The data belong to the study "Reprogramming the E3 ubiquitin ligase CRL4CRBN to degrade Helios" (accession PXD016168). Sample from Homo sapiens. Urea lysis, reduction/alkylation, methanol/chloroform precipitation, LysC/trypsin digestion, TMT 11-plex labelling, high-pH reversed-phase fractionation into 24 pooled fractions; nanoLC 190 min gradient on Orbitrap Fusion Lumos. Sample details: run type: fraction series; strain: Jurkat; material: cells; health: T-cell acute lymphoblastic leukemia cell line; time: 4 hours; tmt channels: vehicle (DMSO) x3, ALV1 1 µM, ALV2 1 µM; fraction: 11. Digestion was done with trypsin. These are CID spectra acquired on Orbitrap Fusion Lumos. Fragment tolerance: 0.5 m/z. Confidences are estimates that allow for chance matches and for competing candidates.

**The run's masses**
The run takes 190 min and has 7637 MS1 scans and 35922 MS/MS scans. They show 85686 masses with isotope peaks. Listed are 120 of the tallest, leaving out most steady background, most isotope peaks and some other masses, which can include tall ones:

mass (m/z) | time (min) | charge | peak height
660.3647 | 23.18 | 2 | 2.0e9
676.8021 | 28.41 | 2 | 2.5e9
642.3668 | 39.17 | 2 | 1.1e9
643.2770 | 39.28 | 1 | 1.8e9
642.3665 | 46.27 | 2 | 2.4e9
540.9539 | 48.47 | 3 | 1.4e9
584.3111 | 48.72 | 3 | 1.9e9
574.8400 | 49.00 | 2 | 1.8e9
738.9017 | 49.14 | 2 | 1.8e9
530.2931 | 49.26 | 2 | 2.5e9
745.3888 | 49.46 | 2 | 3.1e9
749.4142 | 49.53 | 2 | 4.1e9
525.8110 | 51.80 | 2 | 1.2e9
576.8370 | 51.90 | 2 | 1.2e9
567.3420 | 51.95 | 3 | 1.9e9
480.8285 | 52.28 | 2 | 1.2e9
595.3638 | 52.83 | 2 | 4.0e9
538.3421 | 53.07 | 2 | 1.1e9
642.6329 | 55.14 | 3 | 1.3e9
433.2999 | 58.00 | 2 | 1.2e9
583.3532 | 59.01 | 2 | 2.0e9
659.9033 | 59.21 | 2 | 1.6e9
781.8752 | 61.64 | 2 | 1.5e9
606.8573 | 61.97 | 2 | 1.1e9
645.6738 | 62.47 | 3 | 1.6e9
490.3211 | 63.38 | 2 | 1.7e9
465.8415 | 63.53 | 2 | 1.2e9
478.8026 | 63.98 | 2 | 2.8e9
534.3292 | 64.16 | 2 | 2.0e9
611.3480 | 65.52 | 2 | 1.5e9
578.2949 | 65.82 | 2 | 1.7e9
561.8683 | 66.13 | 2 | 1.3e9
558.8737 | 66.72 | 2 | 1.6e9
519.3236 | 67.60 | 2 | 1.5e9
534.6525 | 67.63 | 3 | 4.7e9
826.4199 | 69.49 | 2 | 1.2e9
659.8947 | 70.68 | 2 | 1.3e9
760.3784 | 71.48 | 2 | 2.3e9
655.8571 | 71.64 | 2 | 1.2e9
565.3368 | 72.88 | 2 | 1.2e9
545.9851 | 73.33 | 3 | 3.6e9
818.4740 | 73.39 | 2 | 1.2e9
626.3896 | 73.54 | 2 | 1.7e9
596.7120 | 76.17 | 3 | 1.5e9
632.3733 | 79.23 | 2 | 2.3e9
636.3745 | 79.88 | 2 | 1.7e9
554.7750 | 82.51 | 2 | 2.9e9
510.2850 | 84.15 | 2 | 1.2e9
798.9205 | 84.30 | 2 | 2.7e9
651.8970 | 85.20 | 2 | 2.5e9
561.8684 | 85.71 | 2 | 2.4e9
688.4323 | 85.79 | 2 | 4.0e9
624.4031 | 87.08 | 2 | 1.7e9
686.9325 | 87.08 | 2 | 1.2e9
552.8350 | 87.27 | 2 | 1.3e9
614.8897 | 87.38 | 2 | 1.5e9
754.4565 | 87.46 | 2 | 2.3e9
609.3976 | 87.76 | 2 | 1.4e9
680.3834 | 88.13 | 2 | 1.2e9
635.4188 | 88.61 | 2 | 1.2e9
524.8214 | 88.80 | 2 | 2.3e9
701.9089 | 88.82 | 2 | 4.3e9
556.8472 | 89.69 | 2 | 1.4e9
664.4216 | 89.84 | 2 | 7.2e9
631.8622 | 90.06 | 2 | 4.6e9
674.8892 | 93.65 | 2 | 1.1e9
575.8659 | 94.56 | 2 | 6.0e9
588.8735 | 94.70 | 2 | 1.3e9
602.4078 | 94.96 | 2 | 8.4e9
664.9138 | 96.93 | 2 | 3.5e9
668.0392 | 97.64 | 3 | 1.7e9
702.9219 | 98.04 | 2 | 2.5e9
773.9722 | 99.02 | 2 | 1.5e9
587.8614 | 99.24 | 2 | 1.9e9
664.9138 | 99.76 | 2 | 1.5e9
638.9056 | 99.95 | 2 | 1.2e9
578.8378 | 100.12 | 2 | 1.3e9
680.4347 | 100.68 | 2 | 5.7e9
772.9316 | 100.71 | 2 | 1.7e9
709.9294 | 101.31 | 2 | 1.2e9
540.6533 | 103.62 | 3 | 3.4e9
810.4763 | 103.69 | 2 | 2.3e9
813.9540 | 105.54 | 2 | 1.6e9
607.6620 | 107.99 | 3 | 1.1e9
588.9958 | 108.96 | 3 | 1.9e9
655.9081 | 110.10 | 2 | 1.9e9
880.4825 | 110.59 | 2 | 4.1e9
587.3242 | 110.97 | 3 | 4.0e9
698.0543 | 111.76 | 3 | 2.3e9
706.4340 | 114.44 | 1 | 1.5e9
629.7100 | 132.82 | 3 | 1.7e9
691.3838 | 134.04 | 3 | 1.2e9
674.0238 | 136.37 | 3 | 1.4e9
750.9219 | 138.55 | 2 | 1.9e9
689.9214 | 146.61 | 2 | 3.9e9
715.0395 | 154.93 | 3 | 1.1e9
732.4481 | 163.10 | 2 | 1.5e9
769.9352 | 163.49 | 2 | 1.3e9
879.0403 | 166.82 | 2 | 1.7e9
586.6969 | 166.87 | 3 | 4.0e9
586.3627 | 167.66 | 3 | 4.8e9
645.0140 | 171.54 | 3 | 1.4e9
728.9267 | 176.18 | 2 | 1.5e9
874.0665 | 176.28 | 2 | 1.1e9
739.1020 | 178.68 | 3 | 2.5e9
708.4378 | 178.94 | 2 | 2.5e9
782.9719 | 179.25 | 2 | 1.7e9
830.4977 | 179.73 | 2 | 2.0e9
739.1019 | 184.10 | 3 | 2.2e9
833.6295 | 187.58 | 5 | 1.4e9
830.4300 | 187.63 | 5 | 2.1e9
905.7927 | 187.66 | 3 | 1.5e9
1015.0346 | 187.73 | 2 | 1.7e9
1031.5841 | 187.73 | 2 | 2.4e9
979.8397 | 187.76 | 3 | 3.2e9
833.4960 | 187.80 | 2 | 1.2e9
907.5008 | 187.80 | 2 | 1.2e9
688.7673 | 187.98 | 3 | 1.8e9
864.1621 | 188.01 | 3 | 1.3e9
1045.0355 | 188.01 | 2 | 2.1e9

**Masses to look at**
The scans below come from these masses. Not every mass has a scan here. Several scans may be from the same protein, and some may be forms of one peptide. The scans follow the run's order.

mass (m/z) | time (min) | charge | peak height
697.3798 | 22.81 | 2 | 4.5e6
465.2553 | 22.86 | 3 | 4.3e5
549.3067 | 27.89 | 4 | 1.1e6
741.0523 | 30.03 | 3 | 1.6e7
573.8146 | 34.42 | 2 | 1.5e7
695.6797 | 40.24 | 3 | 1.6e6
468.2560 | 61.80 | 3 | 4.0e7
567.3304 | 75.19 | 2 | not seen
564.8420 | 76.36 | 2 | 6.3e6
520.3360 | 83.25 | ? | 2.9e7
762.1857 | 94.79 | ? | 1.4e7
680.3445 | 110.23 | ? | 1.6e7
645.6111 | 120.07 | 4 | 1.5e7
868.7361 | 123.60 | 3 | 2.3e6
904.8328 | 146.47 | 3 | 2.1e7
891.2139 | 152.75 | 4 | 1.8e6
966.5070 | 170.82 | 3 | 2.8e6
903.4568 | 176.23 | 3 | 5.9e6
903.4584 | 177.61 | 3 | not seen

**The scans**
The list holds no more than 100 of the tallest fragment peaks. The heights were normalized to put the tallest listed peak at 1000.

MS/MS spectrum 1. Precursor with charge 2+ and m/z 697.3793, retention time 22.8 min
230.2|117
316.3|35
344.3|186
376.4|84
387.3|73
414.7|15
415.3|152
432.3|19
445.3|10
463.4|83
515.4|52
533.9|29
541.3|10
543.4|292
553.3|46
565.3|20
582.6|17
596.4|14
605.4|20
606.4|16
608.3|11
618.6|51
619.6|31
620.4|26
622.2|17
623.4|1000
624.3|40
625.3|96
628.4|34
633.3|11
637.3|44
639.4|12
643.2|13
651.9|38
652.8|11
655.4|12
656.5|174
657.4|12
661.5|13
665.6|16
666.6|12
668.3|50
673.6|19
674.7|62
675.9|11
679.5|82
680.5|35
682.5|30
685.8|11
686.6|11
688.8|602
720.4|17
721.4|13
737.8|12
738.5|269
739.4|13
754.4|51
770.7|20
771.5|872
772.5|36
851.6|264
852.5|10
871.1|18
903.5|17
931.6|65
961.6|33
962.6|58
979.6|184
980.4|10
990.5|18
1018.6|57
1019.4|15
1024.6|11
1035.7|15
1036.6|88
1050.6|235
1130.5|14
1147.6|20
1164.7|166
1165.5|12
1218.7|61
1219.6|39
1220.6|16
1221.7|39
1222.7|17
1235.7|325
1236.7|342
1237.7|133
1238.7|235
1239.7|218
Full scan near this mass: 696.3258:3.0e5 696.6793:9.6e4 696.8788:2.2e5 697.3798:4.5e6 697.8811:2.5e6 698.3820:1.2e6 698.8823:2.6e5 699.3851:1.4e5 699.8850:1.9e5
First choice: [+229.1629]-NAQLDC[+57.0215]SK[+229.1629]
Confidence: 99%
From: Methionine adenosyltransferase 2 subunit beta (MAT2B, Q9NZL9)
Marked peaks: a1+ (316.3) | b1+ (344.3) | y1+ (376.4) | a2+ (387.3) | b2+ (415.3) | y2+ (463.4) | a3+ (515.4) | b3+ (543.4) | y3-H2O+ (605.4) | y3+ (623.4) | y3+ 13C (624.3) | a4+ (628.4) | b4+ (656.5) | b4+ 13C (657.4) | prec-H2O++ (688.8) | y4+ (738.5) | y4+ 13C (739.4) | b5-NH3+ (754.4) | b5+ (771.5) | b5+ 13C (772.5) | y5+ (851.6) | y5+ 13C (852.5) | b6+ (931.6) | y6-H2O+ (961.6) | y6-NH3+ (962.6) | y6+ (979.6) | b7+ (1018.6) | b7+ 13C (1019.4) | y7+ (1050.6)

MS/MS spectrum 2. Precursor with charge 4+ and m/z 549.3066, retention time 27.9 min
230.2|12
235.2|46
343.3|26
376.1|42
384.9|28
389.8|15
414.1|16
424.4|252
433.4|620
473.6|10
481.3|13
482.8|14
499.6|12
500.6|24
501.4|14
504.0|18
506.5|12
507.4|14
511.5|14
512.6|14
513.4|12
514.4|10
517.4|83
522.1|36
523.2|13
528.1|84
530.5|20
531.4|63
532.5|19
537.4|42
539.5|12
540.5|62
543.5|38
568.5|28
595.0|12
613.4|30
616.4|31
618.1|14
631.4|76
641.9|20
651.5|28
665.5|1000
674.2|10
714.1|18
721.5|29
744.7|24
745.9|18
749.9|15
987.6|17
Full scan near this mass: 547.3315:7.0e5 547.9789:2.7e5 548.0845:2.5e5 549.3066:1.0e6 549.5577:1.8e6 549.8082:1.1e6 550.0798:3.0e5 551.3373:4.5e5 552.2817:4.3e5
First choice: [+229.1629]-LPAGPANRPPEPHTQVQR
Confidence: 99%
From: Msx2-interacting protein (SPEN, Q96T58)
Marked peaks: b1+ (343.3) | y6++ (384.9) | y7-H2O++ (424.4) | y7++ (433.4) | y4+ (530.5) | a4+ (540.5) | b4+ (568.5) | y5-H2O+ (613.4) | y5+ (631.4) | b5+ or b11++ (665.5)

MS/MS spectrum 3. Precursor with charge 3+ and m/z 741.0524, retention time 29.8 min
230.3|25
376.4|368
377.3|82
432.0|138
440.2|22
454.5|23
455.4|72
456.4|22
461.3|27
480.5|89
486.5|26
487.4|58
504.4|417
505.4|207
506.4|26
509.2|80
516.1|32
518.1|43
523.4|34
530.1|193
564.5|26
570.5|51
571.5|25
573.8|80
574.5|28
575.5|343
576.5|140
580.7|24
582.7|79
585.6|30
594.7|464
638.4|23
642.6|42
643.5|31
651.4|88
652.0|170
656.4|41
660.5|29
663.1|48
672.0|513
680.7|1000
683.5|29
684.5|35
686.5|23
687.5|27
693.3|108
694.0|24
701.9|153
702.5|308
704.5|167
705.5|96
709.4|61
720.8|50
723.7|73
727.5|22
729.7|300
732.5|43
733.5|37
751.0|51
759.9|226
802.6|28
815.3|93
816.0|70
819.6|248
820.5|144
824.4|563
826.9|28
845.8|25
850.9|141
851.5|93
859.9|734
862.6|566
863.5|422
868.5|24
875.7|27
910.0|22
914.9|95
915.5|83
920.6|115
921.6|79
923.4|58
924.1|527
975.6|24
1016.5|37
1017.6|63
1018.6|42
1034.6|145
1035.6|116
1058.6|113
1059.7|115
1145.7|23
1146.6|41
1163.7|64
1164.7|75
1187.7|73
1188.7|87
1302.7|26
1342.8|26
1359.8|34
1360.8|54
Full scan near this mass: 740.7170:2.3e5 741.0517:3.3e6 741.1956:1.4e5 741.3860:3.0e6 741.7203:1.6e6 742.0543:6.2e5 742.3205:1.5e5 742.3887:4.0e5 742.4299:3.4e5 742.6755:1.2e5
First choice: [+229.1629]-KPDYEPVENTDEAQK[+229.1629]
Confidence: 75%
Alternatives: K[+229.1629]PDYEPVENTDEAQK[+229.1629] (20%)
Positional isomers that this scan does not fully resolve.
From: ADP-ribosylation factor GTPase-activating protein 3 (ARFGAP3, Q9NP61)
Marked peaks (best match): y1+ (376.4) | y1+ 13C (377.3) | b5++ (432.0) | b2+ (455.4) | b2+ 13C (456.4) | b6++ (480.5) | y2-NH3+ (487.4) | y2+ (504.4) | b7++ (530.1) | b3+ (570.5) | b3+ 13C (571.5) | y3+ (575.5) | y3+ 13C (576.5) | b8++ (594.7) | b9++ (651.4) | y10++ (680.7) | y4-H2O+ (686.5) | y4-NH3+ (687.5) | b10++ (701.9) | y4+ (704.5) | y4+ 13C (705.5) | b11++ (759.9) | y5+ (819.6) | y5+ 13C (820.5) | b12++ (824.4) | b5+ (862.6) | y6+ (920.6) | y6+ 13C (921.6) | y7+ (1034.6) | y7+ 13C (1035.6) | b7+ (1058.6) | y8-H2O+ (1145.7) | y8+ (1163.7) | b8+ (1187.7) | y10-NH3+ (1342.8) | y10+ (1359.8)

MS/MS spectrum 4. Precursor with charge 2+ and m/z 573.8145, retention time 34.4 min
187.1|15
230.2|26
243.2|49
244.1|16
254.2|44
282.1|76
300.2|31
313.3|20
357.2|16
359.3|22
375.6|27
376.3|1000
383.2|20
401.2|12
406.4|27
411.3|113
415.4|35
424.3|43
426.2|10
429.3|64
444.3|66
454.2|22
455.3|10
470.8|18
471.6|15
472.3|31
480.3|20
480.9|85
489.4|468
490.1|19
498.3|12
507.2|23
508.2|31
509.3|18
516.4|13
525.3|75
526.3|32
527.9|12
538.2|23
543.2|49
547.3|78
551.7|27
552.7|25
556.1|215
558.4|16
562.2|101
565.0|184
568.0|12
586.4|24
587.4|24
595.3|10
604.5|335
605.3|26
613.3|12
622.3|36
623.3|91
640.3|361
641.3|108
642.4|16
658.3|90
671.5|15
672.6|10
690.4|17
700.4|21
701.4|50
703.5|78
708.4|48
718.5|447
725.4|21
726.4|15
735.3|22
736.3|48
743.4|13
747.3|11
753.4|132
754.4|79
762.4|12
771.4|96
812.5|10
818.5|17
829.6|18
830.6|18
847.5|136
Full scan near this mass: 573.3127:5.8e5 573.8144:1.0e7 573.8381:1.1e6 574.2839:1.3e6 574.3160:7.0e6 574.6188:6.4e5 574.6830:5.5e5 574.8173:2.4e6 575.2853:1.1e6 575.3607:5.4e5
First choice: EGLENDLK[+229.1629]
Confidence: 99%
From: Programmed cell death 6-interacting protein (PDCD6IP, Q8WUM4)
Marked peaks: b3-H2O+ (282.1) | b3+ (300.2) | y1-NH3+ (359.3) | y1+ (376.3) | b4-H2O+ (411.3) | y5++ (424.3) | b4+ (429.3) | y6++ (480.9) | y2+ (489.4) | b5-H2O+ (525.3) | b5+ (543.2) | prec-H2O++ (565.0) | y3-H2O+ (586.4) | y3+ (604.5) | y3+ 13C (605.3) | b6-H2O+ (640.3) | b6+ (658.3) | y4-H2O+ (700.4) | y4-NH3+ (701.4) | y4+ (718.5) | b7-H2O+ (753.4) | b7+ (771.4) | y5+ (847.5)

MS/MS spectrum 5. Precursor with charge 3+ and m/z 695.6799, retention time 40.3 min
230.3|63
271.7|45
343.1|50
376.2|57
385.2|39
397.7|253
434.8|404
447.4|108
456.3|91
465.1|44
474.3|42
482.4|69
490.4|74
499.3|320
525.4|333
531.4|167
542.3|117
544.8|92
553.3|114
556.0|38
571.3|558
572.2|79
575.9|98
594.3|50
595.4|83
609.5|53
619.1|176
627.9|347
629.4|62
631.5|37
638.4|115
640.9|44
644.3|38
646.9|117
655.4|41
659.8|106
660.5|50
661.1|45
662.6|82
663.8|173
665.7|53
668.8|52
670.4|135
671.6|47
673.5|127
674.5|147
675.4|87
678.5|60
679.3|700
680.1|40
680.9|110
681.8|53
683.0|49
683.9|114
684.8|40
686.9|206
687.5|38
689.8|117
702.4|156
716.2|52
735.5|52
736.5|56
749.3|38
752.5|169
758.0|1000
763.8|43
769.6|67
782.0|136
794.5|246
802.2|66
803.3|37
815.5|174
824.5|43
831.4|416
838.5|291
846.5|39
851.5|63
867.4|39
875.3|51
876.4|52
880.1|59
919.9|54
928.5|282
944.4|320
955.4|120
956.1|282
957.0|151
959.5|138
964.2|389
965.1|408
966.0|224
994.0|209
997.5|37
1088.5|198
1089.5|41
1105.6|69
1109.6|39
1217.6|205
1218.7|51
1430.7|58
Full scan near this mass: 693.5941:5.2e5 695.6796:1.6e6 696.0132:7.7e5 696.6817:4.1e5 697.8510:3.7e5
First choice: [+229.1629]-PEDMEQEEVNIPNRR
Confidence: 99%
From: a variant or close relative of Methionine adenosyltransferase 2 subunit beta (MAT2B, Q9NZL9)
Marked peaks: y7++ (434.8) | b2+ (456.3) | y8++ (499.3) | y4-NH3+ (525.4) | y4+ (542.3) | b7++ (544.8) | b3-H2O+ (553.3) | b3+ (571.3) | b3+ 13C (572.2) | b8++ (609.5) | y10-H2O++ (619.1) | y10++ (627.9) | y5-NH3+ (638.4) | y5+ (655.4) | prec-H2O+++ (689.8) | b4+ (702.4) | y6-NH3+ (752.5) | y12++ (758.0) | y6+ (769.6) | y13++ (815.5) | b5+ (831.4) | y14++ (880.1) | b14++ (956.1) | b6+ (959.5) | y8+ (997.5) | b7+ (1088.5) | b7+ 13C (1089.5) | b8+ (1217.6) | b8+ 13C (1218.7) | b10+ (1430.7)

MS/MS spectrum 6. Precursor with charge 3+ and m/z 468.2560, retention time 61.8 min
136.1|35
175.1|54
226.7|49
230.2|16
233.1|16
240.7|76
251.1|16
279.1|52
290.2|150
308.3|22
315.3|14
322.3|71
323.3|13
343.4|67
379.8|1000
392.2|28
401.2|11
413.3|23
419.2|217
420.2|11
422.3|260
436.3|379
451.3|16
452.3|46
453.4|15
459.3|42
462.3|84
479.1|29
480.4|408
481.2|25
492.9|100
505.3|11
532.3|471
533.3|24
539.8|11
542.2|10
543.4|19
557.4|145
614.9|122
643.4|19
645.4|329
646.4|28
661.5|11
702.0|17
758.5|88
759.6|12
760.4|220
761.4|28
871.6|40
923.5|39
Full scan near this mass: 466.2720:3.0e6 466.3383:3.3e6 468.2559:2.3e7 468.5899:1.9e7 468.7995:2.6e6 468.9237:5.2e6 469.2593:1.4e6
First choice: [+229.1629]-LHYDILEDR
Confidence: 99%
From: SHC SH2 domain-binding protein 1 (SHCBP1, Q8NEM2)
Marked peaks: Y immonium (136.1) | y1+ (175.1) | b2++ (240.7) | y2+ (290.2) | b3++ (322.3) | b1+ (343.4) | b4++ (379.8) | y3+ (419.2) | y3+ 13C (420.2) | b5++ (436.3) | a2+ (452.3) | b2+ (480.4) | b2+ 13C (481.2) | b6++ (492.9) | y4+ (532.3) | y4+ 13C (533.3) | b7++ (557.4) | b8++ (614.9) | b3+ (643.4) | y5+ (645.4) | y5+ 13C (646.4) | b4+ (758.5) | b4+ 13C (759.6) | y6+ (760.4) | y6+ 13C (761.4) | b5+ (871.6) | y7+ (923.5)

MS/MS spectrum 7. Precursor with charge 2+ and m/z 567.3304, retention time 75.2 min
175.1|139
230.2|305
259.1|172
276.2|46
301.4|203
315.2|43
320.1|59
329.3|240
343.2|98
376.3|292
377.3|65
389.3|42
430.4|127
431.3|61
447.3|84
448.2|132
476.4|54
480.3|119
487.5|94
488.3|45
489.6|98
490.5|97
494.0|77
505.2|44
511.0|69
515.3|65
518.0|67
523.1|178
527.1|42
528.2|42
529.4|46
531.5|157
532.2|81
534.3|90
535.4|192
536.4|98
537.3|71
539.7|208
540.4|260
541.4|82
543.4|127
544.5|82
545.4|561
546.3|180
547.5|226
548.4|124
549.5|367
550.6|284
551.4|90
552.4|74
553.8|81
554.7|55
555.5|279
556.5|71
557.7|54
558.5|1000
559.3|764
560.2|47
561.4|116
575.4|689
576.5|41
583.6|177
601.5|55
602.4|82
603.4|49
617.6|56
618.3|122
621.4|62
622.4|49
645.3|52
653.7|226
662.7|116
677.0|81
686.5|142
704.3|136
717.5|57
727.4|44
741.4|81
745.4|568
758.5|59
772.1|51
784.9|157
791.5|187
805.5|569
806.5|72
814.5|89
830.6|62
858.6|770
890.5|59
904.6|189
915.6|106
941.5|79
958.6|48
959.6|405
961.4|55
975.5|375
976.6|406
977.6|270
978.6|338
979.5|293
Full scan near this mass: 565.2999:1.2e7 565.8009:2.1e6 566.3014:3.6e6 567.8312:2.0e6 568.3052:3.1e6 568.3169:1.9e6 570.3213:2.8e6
First choice: [+229.1629]-VTEWITR
Confidence: 99%
From: Msx2-interacting protein (SPEN, Q96T58)
Marked peaks: y1+ (175.1) | y2-NH3+ (259.1) | y2+ (276.2) | a1+ (301.4) | b1+ (329.3) | y3+ (389.3) | b2+ (430.4) | a3+ (531.5) | prec-H2O++ (558.5) | y4+ (575.4) | y4+ 13C (576.5) | y5+ (704.3) | b4-H2O+ (727.4) | b4+ (745.4) | y6+ (805.5) | y6+ 13C (806.5) | b5+ (858.6) | b6-H2O+ (941.5) | b6+ (959.6)

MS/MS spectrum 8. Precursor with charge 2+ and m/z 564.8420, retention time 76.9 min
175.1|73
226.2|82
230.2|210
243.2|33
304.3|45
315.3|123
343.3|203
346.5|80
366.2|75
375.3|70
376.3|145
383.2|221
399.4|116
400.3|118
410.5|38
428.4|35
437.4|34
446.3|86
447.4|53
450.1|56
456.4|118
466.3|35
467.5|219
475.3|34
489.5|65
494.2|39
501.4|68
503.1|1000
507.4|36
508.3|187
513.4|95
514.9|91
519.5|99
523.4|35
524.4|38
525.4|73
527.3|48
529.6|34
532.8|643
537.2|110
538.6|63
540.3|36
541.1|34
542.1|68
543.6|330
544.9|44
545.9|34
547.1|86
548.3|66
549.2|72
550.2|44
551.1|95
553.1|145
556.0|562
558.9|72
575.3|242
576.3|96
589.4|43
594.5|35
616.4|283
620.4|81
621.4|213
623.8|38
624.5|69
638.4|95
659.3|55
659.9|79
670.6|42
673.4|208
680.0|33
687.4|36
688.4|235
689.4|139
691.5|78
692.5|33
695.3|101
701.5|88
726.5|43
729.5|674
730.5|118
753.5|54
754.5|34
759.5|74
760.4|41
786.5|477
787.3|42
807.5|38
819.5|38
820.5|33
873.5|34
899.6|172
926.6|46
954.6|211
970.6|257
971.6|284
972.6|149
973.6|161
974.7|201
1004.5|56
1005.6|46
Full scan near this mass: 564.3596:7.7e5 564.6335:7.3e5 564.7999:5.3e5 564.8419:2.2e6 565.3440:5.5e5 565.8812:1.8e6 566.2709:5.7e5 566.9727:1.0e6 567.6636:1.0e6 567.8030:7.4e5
First choice: [+229.1629]-ILC[+57.0215]LPQR
Confidence: 40%
From: RNA-binding protein 41 (RBM41, Q96IZ5), if the peptide is right
Marked peaks: y1+ (175.1) | a1+ (315.3) | b1+ (343.3) | y3-NH3+ (383.2) | y3+ (400.3) | a2+ (428.4) | b2+ (456.4) | y4+ (513.4) | prec-H2O++ (556.0) | b3+ (616.4) | y5+ (673.4) | a4+ (701.5) | b4+ (729.5) | b4+ 13C (730.5) | y6+ (786.5) | y6+ 13C (787.3) | a6+ (926.6) | b6+ (954.6)

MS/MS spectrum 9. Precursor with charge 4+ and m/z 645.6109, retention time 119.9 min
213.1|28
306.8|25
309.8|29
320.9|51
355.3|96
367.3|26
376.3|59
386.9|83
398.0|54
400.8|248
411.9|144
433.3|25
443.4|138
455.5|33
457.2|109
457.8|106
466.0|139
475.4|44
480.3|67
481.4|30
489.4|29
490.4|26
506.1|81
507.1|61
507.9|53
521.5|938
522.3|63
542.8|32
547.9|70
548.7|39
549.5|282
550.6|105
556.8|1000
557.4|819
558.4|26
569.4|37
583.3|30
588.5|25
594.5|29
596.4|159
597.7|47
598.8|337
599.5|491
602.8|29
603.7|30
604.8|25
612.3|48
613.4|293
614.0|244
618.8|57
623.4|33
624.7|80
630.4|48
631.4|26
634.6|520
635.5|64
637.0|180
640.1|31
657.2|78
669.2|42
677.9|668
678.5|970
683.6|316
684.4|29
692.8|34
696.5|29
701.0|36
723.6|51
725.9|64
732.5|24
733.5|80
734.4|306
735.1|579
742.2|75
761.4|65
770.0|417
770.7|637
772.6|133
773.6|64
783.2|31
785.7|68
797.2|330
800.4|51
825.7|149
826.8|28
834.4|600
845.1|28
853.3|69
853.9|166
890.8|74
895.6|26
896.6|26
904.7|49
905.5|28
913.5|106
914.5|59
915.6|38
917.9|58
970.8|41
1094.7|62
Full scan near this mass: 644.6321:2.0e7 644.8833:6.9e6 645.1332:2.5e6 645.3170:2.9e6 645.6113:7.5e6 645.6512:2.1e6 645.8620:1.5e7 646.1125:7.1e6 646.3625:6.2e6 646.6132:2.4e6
First choice: [+229.1629]-HLC[+57.0215]C[+57.0215]LQALSAVSTHPSIVK[+229.1629]
Confidence: 99%
From: MMS19 nucleotide excision repair protein homolog (MMS19, Q96T76)
Marked peaks: b1+ (367.3) | y1+ (376.3) | y5++ (386.9) | b4++ (400.8) | b5++ or y2-H2O+ (457.2) | y2+ (475.4) | b2+ (480.3) | y7++ (506.1) | b6++ (521.5) | y8++ (549.5) | b7++ or y14+++ (556.8) | y3+ (588.5) | y9++ (598.8) | a3+ (612.3) | b8++ (613.4) | y10++ (634.6) | y11++ (677.9) | y12++ (734.4) | y13++ (770.0) | y5+ (772.6) | y5+ 13C (773.6) | b4+ (800.4) | y14++ (834.4) | b5+ (913.5) | b5+ 13C (914.5)

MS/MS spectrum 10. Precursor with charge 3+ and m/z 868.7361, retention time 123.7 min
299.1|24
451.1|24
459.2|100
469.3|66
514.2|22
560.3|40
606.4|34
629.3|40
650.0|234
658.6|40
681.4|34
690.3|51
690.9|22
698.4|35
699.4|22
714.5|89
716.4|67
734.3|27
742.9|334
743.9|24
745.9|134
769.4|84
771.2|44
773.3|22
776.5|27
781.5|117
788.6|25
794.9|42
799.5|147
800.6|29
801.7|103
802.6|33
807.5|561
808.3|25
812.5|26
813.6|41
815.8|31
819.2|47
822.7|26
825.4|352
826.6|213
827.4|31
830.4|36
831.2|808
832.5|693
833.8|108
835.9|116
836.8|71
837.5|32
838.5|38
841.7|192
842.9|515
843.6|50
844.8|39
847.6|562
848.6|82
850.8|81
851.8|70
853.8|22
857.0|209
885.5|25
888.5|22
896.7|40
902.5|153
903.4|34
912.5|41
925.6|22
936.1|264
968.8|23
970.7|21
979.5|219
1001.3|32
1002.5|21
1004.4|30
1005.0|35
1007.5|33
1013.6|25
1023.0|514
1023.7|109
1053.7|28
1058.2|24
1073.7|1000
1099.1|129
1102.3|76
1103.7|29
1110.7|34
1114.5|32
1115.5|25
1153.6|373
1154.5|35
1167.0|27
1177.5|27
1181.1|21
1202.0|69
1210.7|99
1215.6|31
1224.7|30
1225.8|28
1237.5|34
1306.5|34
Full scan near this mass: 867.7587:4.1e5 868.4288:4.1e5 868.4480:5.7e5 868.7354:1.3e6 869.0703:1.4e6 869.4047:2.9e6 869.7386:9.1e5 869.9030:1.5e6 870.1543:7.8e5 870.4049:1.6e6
First choice: [+42.0106]-AANC[+57.0215]TSSWSLGESC[+57.0215]NRPGLELPR
Confidence: 99%
From: Zinc finger and SCAN domain-containing protein 5A (ZSCAN5A, Q9BUG6)
Marked peaks: b3+ (299.1) | b4+ (459.2) | y4+ (514.2) | b5+ (560.3) | y11++ (650.0) | y12++ (714.5) | b7+ (734.3) | y13++ (742.9) | y20+++ (769.4) | y7+ (781.5) | y14++ (799.5) | y21+++ (807.5) | b15-H2O++ or y22-H2O+++ (825.4) | y22+++ (831.2) | y15++ (842.9) | y16++ (936.1) | y17++ or a9+ (979.5) | b9+ (1007.5) | y18++ (1023.0) | y19++ (1073.7) | y20++ (1153.6) | b11+ (1177.5) | y21++ (1210.7) | b12+ (1306.5)

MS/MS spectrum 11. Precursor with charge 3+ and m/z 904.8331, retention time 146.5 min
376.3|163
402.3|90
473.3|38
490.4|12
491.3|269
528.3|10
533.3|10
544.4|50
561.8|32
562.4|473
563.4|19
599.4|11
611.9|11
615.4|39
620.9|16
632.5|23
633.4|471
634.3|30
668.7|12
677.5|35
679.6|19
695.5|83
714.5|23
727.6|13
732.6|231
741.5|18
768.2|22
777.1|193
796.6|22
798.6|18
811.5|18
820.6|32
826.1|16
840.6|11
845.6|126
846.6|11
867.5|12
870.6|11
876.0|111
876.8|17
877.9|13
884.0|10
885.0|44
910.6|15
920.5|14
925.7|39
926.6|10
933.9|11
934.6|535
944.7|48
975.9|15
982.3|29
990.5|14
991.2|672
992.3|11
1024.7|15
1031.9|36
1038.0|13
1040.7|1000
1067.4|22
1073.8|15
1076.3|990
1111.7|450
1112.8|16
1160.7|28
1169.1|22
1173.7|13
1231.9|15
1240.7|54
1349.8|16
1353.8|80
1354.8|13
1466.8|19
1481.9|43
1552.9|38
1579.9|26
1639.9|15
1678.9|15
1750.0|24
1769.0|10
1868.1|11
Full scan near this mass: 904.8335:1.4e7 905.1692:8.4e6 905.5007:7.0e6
First choice: [+229.1629]-TAPPVTNNSEIQASEVLVAADK[+229.1629]
Confidence: 99%
From: Msx2-interacting protein (SPEN, Q96T58)
Marked peaks: y1+ (376.3) | b2+ (402.3) | y2-H2O+ (473.3) | y2+ (491.3) | y3-H2O+ (544.4) | y3+ (562.4) | y3+ 13C (563.4) | y4-H2O+ (615.4) | y4+ (633.4) | y4+ 13C (634.3) | b5+ (695.5) | y5-H2O+ (714.5) | y5+ (732.6) | b13-H2O++ (768.2) | b13++ (777.1) | b6+ (796.6) | b14++ (820.6) | y6+ (845.6) | y6+ 13C (846.6) | b15-H2O++ (876.0) | b15++ (885.0) | b16-H2O++ (925.7) | b16++ (934.6) | y7+ (944.7) | b17-H2O++ (982.3) | b17++ (991.2) | b18++ (1040.7) | b19++ (1076.3) | b20++ or b9+ (1111.7) | y9+ (1160.7) | b21++ (1169.1) | b10+ (1240.7) | b11+ (1353.8) | b11+ 13C (1354.8) | b12+ (1481.9) | b13+ (1552.9) | b14+ (1639.9) | b15+ (1769.0) | b16+ (1868.1)

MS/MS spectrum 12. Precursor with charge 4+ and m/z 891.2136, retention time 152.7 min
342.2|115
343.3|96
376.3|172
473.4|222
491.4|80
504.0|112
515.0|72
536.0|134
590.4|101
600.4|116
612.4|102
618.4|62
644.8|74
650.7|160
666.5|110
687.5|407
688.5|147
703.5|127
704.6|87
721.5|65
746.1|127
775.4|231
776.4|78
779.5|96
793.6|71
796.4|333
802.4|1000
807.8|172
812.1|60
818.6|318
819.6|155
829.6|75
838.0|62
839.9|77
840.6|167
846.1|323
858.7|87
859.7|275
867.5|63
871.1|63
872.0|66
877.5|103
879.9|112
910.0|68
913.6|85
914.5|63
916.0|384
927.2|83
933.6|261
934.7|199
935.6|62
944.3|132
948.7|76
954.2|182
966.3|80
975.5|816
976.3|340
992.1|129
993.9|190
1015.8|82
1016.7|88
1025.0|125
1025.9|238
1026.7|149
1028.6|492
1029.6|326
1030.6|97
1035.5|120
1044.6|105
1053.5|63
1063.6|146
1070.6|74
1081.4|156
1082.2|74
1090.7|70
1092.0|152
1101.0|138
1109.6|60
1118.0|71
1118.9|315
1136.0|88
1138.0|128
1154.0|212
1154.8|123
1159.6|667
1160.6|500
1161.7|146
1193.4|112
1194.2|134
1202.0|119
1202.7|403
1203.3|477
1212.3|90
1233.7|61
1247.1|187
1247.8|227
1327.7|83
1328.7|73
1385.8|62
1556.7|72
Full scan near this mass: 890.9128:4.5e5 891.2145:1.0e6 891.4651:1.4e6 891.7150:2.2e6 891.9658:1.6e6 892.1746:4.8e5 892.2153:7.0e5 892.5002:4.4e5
First choice: [+229.1629]-LQESPEDMPAGQTPHTVILFAHN[+0.9840]DLVDK[+229.1629]
Confidence: 45%
Alternatives: [+229.1629]-LQESPEDMPAGQ[+0.9840]TPHTVILFAHNDLVDK[+229.1629] (30%)
Positional isomers that this scan does not fully resolve.
From: DNA replication licensing factor MCM4 (MCM4, P33991), if the peptide is right
Marked peaks (best match): y1+ (376.3) | y2-H2O+ (473.4) | y2+ (491.4) | y7++ (536.0) | y3+ (590.4) | b3+ (600.4) | y14+++ (618.4) | b4+ (687.5) | b4+ 13C (688.5) | y4+ (703.5) | y18+++ (746.1) | y5+ (818.6) | y5+ 13C (819.6) | b6+ (913.6) | b6+ 13C (914.5) | y6+ (933.6) | y6+ 13C (934.7) | b16-H2O++ or y15-H2O++ (966.3) | y15++ or b16++ (975.5) | b17-H2O++ (1015.8) | y16++ (1025.9) | b7+ (1028.6) | b7+ 13C (1029.6) | y7+ (1070.6) | b18++ or y17-NH3++ (1081.4) | b19++ (1138.0) | y19++ (1154.0) | b8+ (1159.6) | b8+ 13C (1160.6) | b21++ (1247.1) | b10+ (1327.7) | b10+ 13C (1328.7)

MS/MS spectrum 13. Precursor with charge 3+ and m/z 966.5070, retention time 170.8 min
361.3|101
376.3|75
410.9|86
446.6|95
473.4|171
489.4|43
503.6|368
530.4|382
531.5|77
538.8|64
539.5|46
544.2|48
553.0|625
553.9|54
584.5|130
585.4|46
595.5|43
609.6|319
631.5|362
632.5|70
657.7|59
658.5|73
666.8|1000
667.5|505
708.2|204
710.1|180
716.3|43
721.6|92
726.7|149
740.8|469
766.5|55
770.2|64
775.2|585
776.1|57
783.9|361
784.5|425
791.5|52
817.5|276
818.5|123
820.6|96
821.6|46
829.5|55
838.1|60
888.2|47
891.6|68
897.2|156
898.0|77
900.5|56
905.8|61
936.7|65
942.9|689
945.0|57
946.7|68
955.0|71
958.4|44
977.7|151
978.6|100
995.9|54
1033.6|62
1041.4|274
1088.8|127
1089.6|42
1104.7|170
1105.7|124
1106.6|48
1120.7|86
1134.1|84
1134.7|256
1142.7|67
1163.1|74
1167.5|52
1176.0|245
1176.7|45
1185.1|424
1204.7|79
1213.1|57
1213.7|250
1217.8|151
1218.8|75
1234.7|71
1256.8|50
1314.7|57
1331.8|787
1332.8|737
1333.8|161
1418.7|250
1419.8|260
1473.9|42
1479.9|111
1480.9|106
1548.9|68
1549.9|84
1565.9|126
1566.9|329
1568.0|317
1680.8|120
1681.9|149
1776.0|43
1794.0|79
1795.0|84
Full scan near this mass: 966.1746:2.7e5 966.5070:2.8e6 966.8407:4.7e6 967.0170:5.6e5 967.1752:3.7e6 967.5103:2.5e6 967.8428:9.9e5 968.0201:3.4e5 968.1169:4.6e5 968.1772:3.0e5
First choice: [+229.1629]-GPSLHVANVIDFSPEQC[+57.0215]WTGPK[+229.1629]
Confidence: 99%
From: RNA-binding protein 41 (RBM41, Q96IZ5)
Marked peaks: b5++ (361.3) | y1+ (376.3) | b6++ (410.9) | b7++ (446.6) | y2+ (473.4) | y6++ (489.4) | b8++ (503.6) | y3+ (530.4) | y3+ 13C (531.5) | b9++ (553.0) | b4+ (584.5) | b4+ 13C (585.4) | b10++ (609.6) | y4+ (631.5) | y4+ 13C (632.5) | b11++ (666.8) | y10++ (710.1) | b5+ (721.6) | b12++ (740.8) | b13++ or y11++ (783.9) | y5+ (817.5) | y5+ 13C (818.5) | b6+ (820.6) | b6+ 13C (821.6) | b7+ (891.6) | b15++ (897.2) | y6+ or a8+ (977.7) | b17++ (1041.4) | b9+ (1104.7) | y7+ (1105.7) | y7+ 13C (1106.6) | b18++ (1134.1) | b19++ (1185.1) | b20++ (1213.1) | b10+ (1217.8) | b10+ 13C (1218.8) | y8+ (1234.7) | y9+ (1331.8) | y9+ 13C (1332.8) | y10+ (1418.7) | y10+ 13C (1419.8) | b12+ (1479.9) | b12+ 13C (1480.9) | b13-NH3+ (1549.9) | y11+ (1565.9) | b13+ (1566.9) | b13+ 13C (1568.0) | y12+ (1680.8) | y12+ 13C (1681.9) | y13+ (1794.0) | y13+ 13C (1795.0)

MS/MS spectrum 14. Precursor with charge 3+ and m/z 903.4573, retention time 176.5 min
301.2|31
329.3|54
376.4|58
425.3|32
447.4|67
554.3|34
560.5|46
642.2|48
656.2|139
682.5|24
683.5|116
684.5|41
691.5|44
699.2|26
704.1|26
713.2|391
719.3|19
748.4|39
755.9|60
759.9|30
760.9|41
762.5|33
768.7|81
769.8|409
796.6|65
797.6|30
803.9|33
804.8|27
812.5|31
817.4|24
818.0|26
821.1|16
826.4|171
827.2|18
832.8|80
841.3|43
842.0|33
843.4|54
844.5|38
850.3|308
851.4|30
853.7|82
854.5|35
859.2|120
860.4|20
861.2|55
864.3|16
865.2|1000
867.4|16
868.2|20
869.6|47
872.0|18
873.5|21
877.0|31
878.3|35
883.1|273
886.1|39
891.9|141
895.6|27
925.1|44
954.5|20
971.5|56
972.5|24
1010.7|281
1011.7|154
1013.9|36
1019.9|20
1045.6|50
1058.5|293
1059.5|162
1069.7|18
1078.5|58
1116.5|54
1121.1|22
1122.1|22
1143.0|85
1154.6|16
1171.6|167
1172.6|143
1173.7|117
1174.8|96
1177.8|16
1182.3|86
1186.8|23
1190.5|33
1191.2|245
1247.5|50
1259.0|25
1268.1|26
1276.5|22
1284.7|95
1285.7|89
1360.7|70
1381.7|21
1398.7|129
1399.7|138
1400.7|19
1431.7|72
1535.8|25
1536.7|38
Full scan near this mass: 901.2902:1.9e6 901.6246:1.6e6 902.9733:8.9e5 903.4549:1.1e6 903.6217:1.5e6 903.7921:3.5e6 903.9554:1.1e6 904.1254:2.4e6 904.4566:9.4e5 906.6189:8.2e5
First choice: [+229.1629]-VPSGLIVDYHNLLSQC[+57.0215]EESYR
Confidence: 99%
From: SHC SH2 domain-binding protein 1 (SHCBP1, Q8NEM2)
Marked peaks: a1+ (301.2) | b1+ (329.3) | y3+ (425.3) | y4+ (554.3) | b10++ (656.2) | b5+ or y5+ (683.5) | b11++ (713.2) | y12++ (768.7) | b12++ (769.8) | b6+ (796.6) | b6+ 13C (797.6) | y6-NH3+ or b13++ (826.4) | y6+ (843.4) | y6+ 13C (844.5) | y13++ (850.3) | b14++ (869.6) | b7+ (895.6) | y7+ (971.5) | y7+ 13C (972.5) | b8+ (1010.7) | b8+ 13C (1011.7) | y8+ (1058.5) | y8+ 13C (1059.5) | b18++ (1143.0) | y9+ (1171.6) | y9+ 13C (1172.6) | y20++ (1190.5) | y10+ (1284.7) | y10+ 13C (1285.7) | y11+ (1398.7) | y11+ 13C (1399.7) | y12+ (1535.8)

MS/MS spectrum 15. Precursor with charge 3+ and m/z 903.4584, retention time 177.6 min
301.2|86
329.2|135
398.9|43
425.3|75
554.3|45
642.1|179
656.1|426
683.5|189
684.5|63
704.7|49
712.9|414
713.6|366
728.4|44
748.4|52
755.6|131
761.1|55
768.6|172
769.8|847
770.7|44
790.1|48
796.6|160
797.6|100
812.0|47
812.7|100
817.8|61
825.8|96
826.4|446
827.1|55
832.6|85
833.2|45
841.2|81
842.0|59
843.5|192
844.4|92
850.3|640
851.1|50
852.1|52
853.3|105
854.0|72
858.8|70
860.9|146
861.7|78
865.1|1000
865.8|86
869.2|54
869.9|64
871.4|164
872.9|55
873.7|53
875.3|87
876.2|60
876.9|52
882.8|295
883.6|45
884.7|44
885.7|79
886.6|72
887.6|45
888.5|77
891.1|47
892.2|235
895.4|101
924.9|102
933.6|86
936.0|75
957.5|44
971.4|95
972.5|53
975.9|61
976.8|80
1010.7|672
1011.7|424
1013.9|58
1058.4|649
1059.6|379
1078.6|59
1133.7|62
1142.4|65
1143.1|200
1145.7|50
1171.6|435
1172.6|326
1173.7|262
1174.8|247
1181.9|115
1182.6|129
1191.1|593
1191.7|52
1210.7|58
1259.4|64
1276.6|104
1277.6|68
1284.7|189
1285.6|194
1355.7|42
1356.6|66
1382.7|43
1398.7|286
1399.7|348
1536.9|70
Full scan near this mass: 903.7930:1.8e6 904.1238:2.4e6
The same precursor as scan 14. The peaks in common include that scan's y4+, y6+, y7+, y8+, y9+, y10+, y11+ and y13++.
First choice: [+229.1629]-VPSGLIVDYHNLLSQC[+57.0215]EESYR
Confidence: 99%
From: SHC SH2 domain-binding protein 1 (SHCBP1, Q8NEM2)
Marked peaks: a1+ (301.2) | b1+ (329.2) | y3+ (425.3) | y4+ (554.3) | b10++ (656.1) | y5+ or b5+ (683.5) | b11++ (712.9) | y12++ or a6+ (768.6) | b12++ (769.8) | b6+ (796.6) | b6+ 13C (797.6) | b13++ (826.4) | y6+ (843.5) | y6+ 13C (844.4) | y13++ (850.3) | b14-H2O++ or b14-NH3++ (860.9) | b7+ (895.4) | b15-H2O++ (924.9) | b15++ (933.6) | y7+ (971.4) | y7+ 13C (972.5) | b8+ (1010.7) | b8+ 13C (1011.7) | y8+ (1058.4) | y8+ 13C (1059.6) | y9+ (1171.6) | y9+ 13C (1172.6) | y20++ (1191.1) | y10+ (1284.7) | y11+ (1398.7)

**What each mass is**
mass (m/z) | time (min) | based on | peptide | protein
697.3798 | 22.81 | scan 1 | [+229.1629]-NAQLDC[+57.0215]SK[+229.1629] | MAT2B
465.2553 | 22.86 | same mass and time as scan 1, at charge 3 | [+229.1629]-NAQLDC[+57.0215]SK[+229.1629] | MAT2B
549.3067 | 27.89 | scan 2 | [+229.1629]-LPAGPANRPPEPHTQVQR | SPEN
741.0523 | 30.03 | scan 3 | [+229.1629]-KPDYEPVENTDEAQK[+229.1629] (site uncertain) | ARFGAP3
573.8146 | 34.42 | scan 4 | EGLENDLK[+229.1629] | PDCD6IP
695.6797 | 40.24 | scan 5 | [+229.1629]-PEDMEQEEVNIPNRR | a variant or close relative of MAT2B
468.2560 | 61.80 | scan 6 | [+229.1629]-LHYDILEDR | SHCBP1
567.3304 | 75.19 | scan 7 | [+229.1629]-VTEWITR | SPEN
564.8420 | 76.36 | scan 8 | [+229.1629]-ILC[+57.0215]LPQR (only a guess) | RBM41, if the peptide is right
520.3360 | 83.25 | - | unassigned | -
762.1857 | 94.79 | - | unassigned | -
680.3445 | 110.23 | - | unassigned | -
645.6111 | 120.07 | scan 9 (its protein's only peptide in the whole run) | [+229.1629]-HLC[+57.0215]C[+57.0215]LQALSAVSTHPSIVK[+229.1629] | MMS19 (rests on one peptide)
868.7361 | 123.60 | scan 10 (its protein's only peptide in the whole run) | [+42.0106]-AANC[+57.0215]TSSWSLGESC[+57.0215]NRPGLELPR | ZSCAN5A (rests on one peptide)
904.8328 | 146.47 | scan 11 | [+229.1629]-TAPPVTNNSEIQASEVLVAADK[+229.1629] | SPEN
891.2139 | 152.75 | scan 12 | [+229.1629]-LQESPEDMPAGQTPHTVILFAHN[+0.9840]DLVDK[+229.1629] (only a guess) | MCM4, if the peptide is right
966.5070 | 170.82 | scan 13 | [+229.1629]-GPSLHVANVIDFSPEQC[+57.0215]WTGPK[+229.1629] | RBM41
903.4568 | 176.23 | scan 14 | [+229.1629]-VPSGLIVDYHNLLSQC[+57.0215]EESYR | SHCBP1
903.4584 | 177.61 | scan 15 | [+229.1629]-VPSGLIVDYHNLLSQC[+57.0215]EESYR | SHCBP1

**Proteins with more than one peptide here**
- Scans 1 and 5: 2 peptides of Methionine adenosyltransferase 2 subunit beta (MAT2B, Q9NZL9) or of its close relatives.
- Scans 2, 7 and 11: 3 peptides of Msx2-interacting protein (SPEN, Q96T58). These scans cover residues 2498-2504, 2586-2607 and 3404-3421 of its 3664 residues.
- Scans 6, 14 and 15: 2 peptides of SHC SH2 domain-binding protein 1 (SHCBP1, Q8NEM2). These scans cover residues 230-259 of its 672 residues.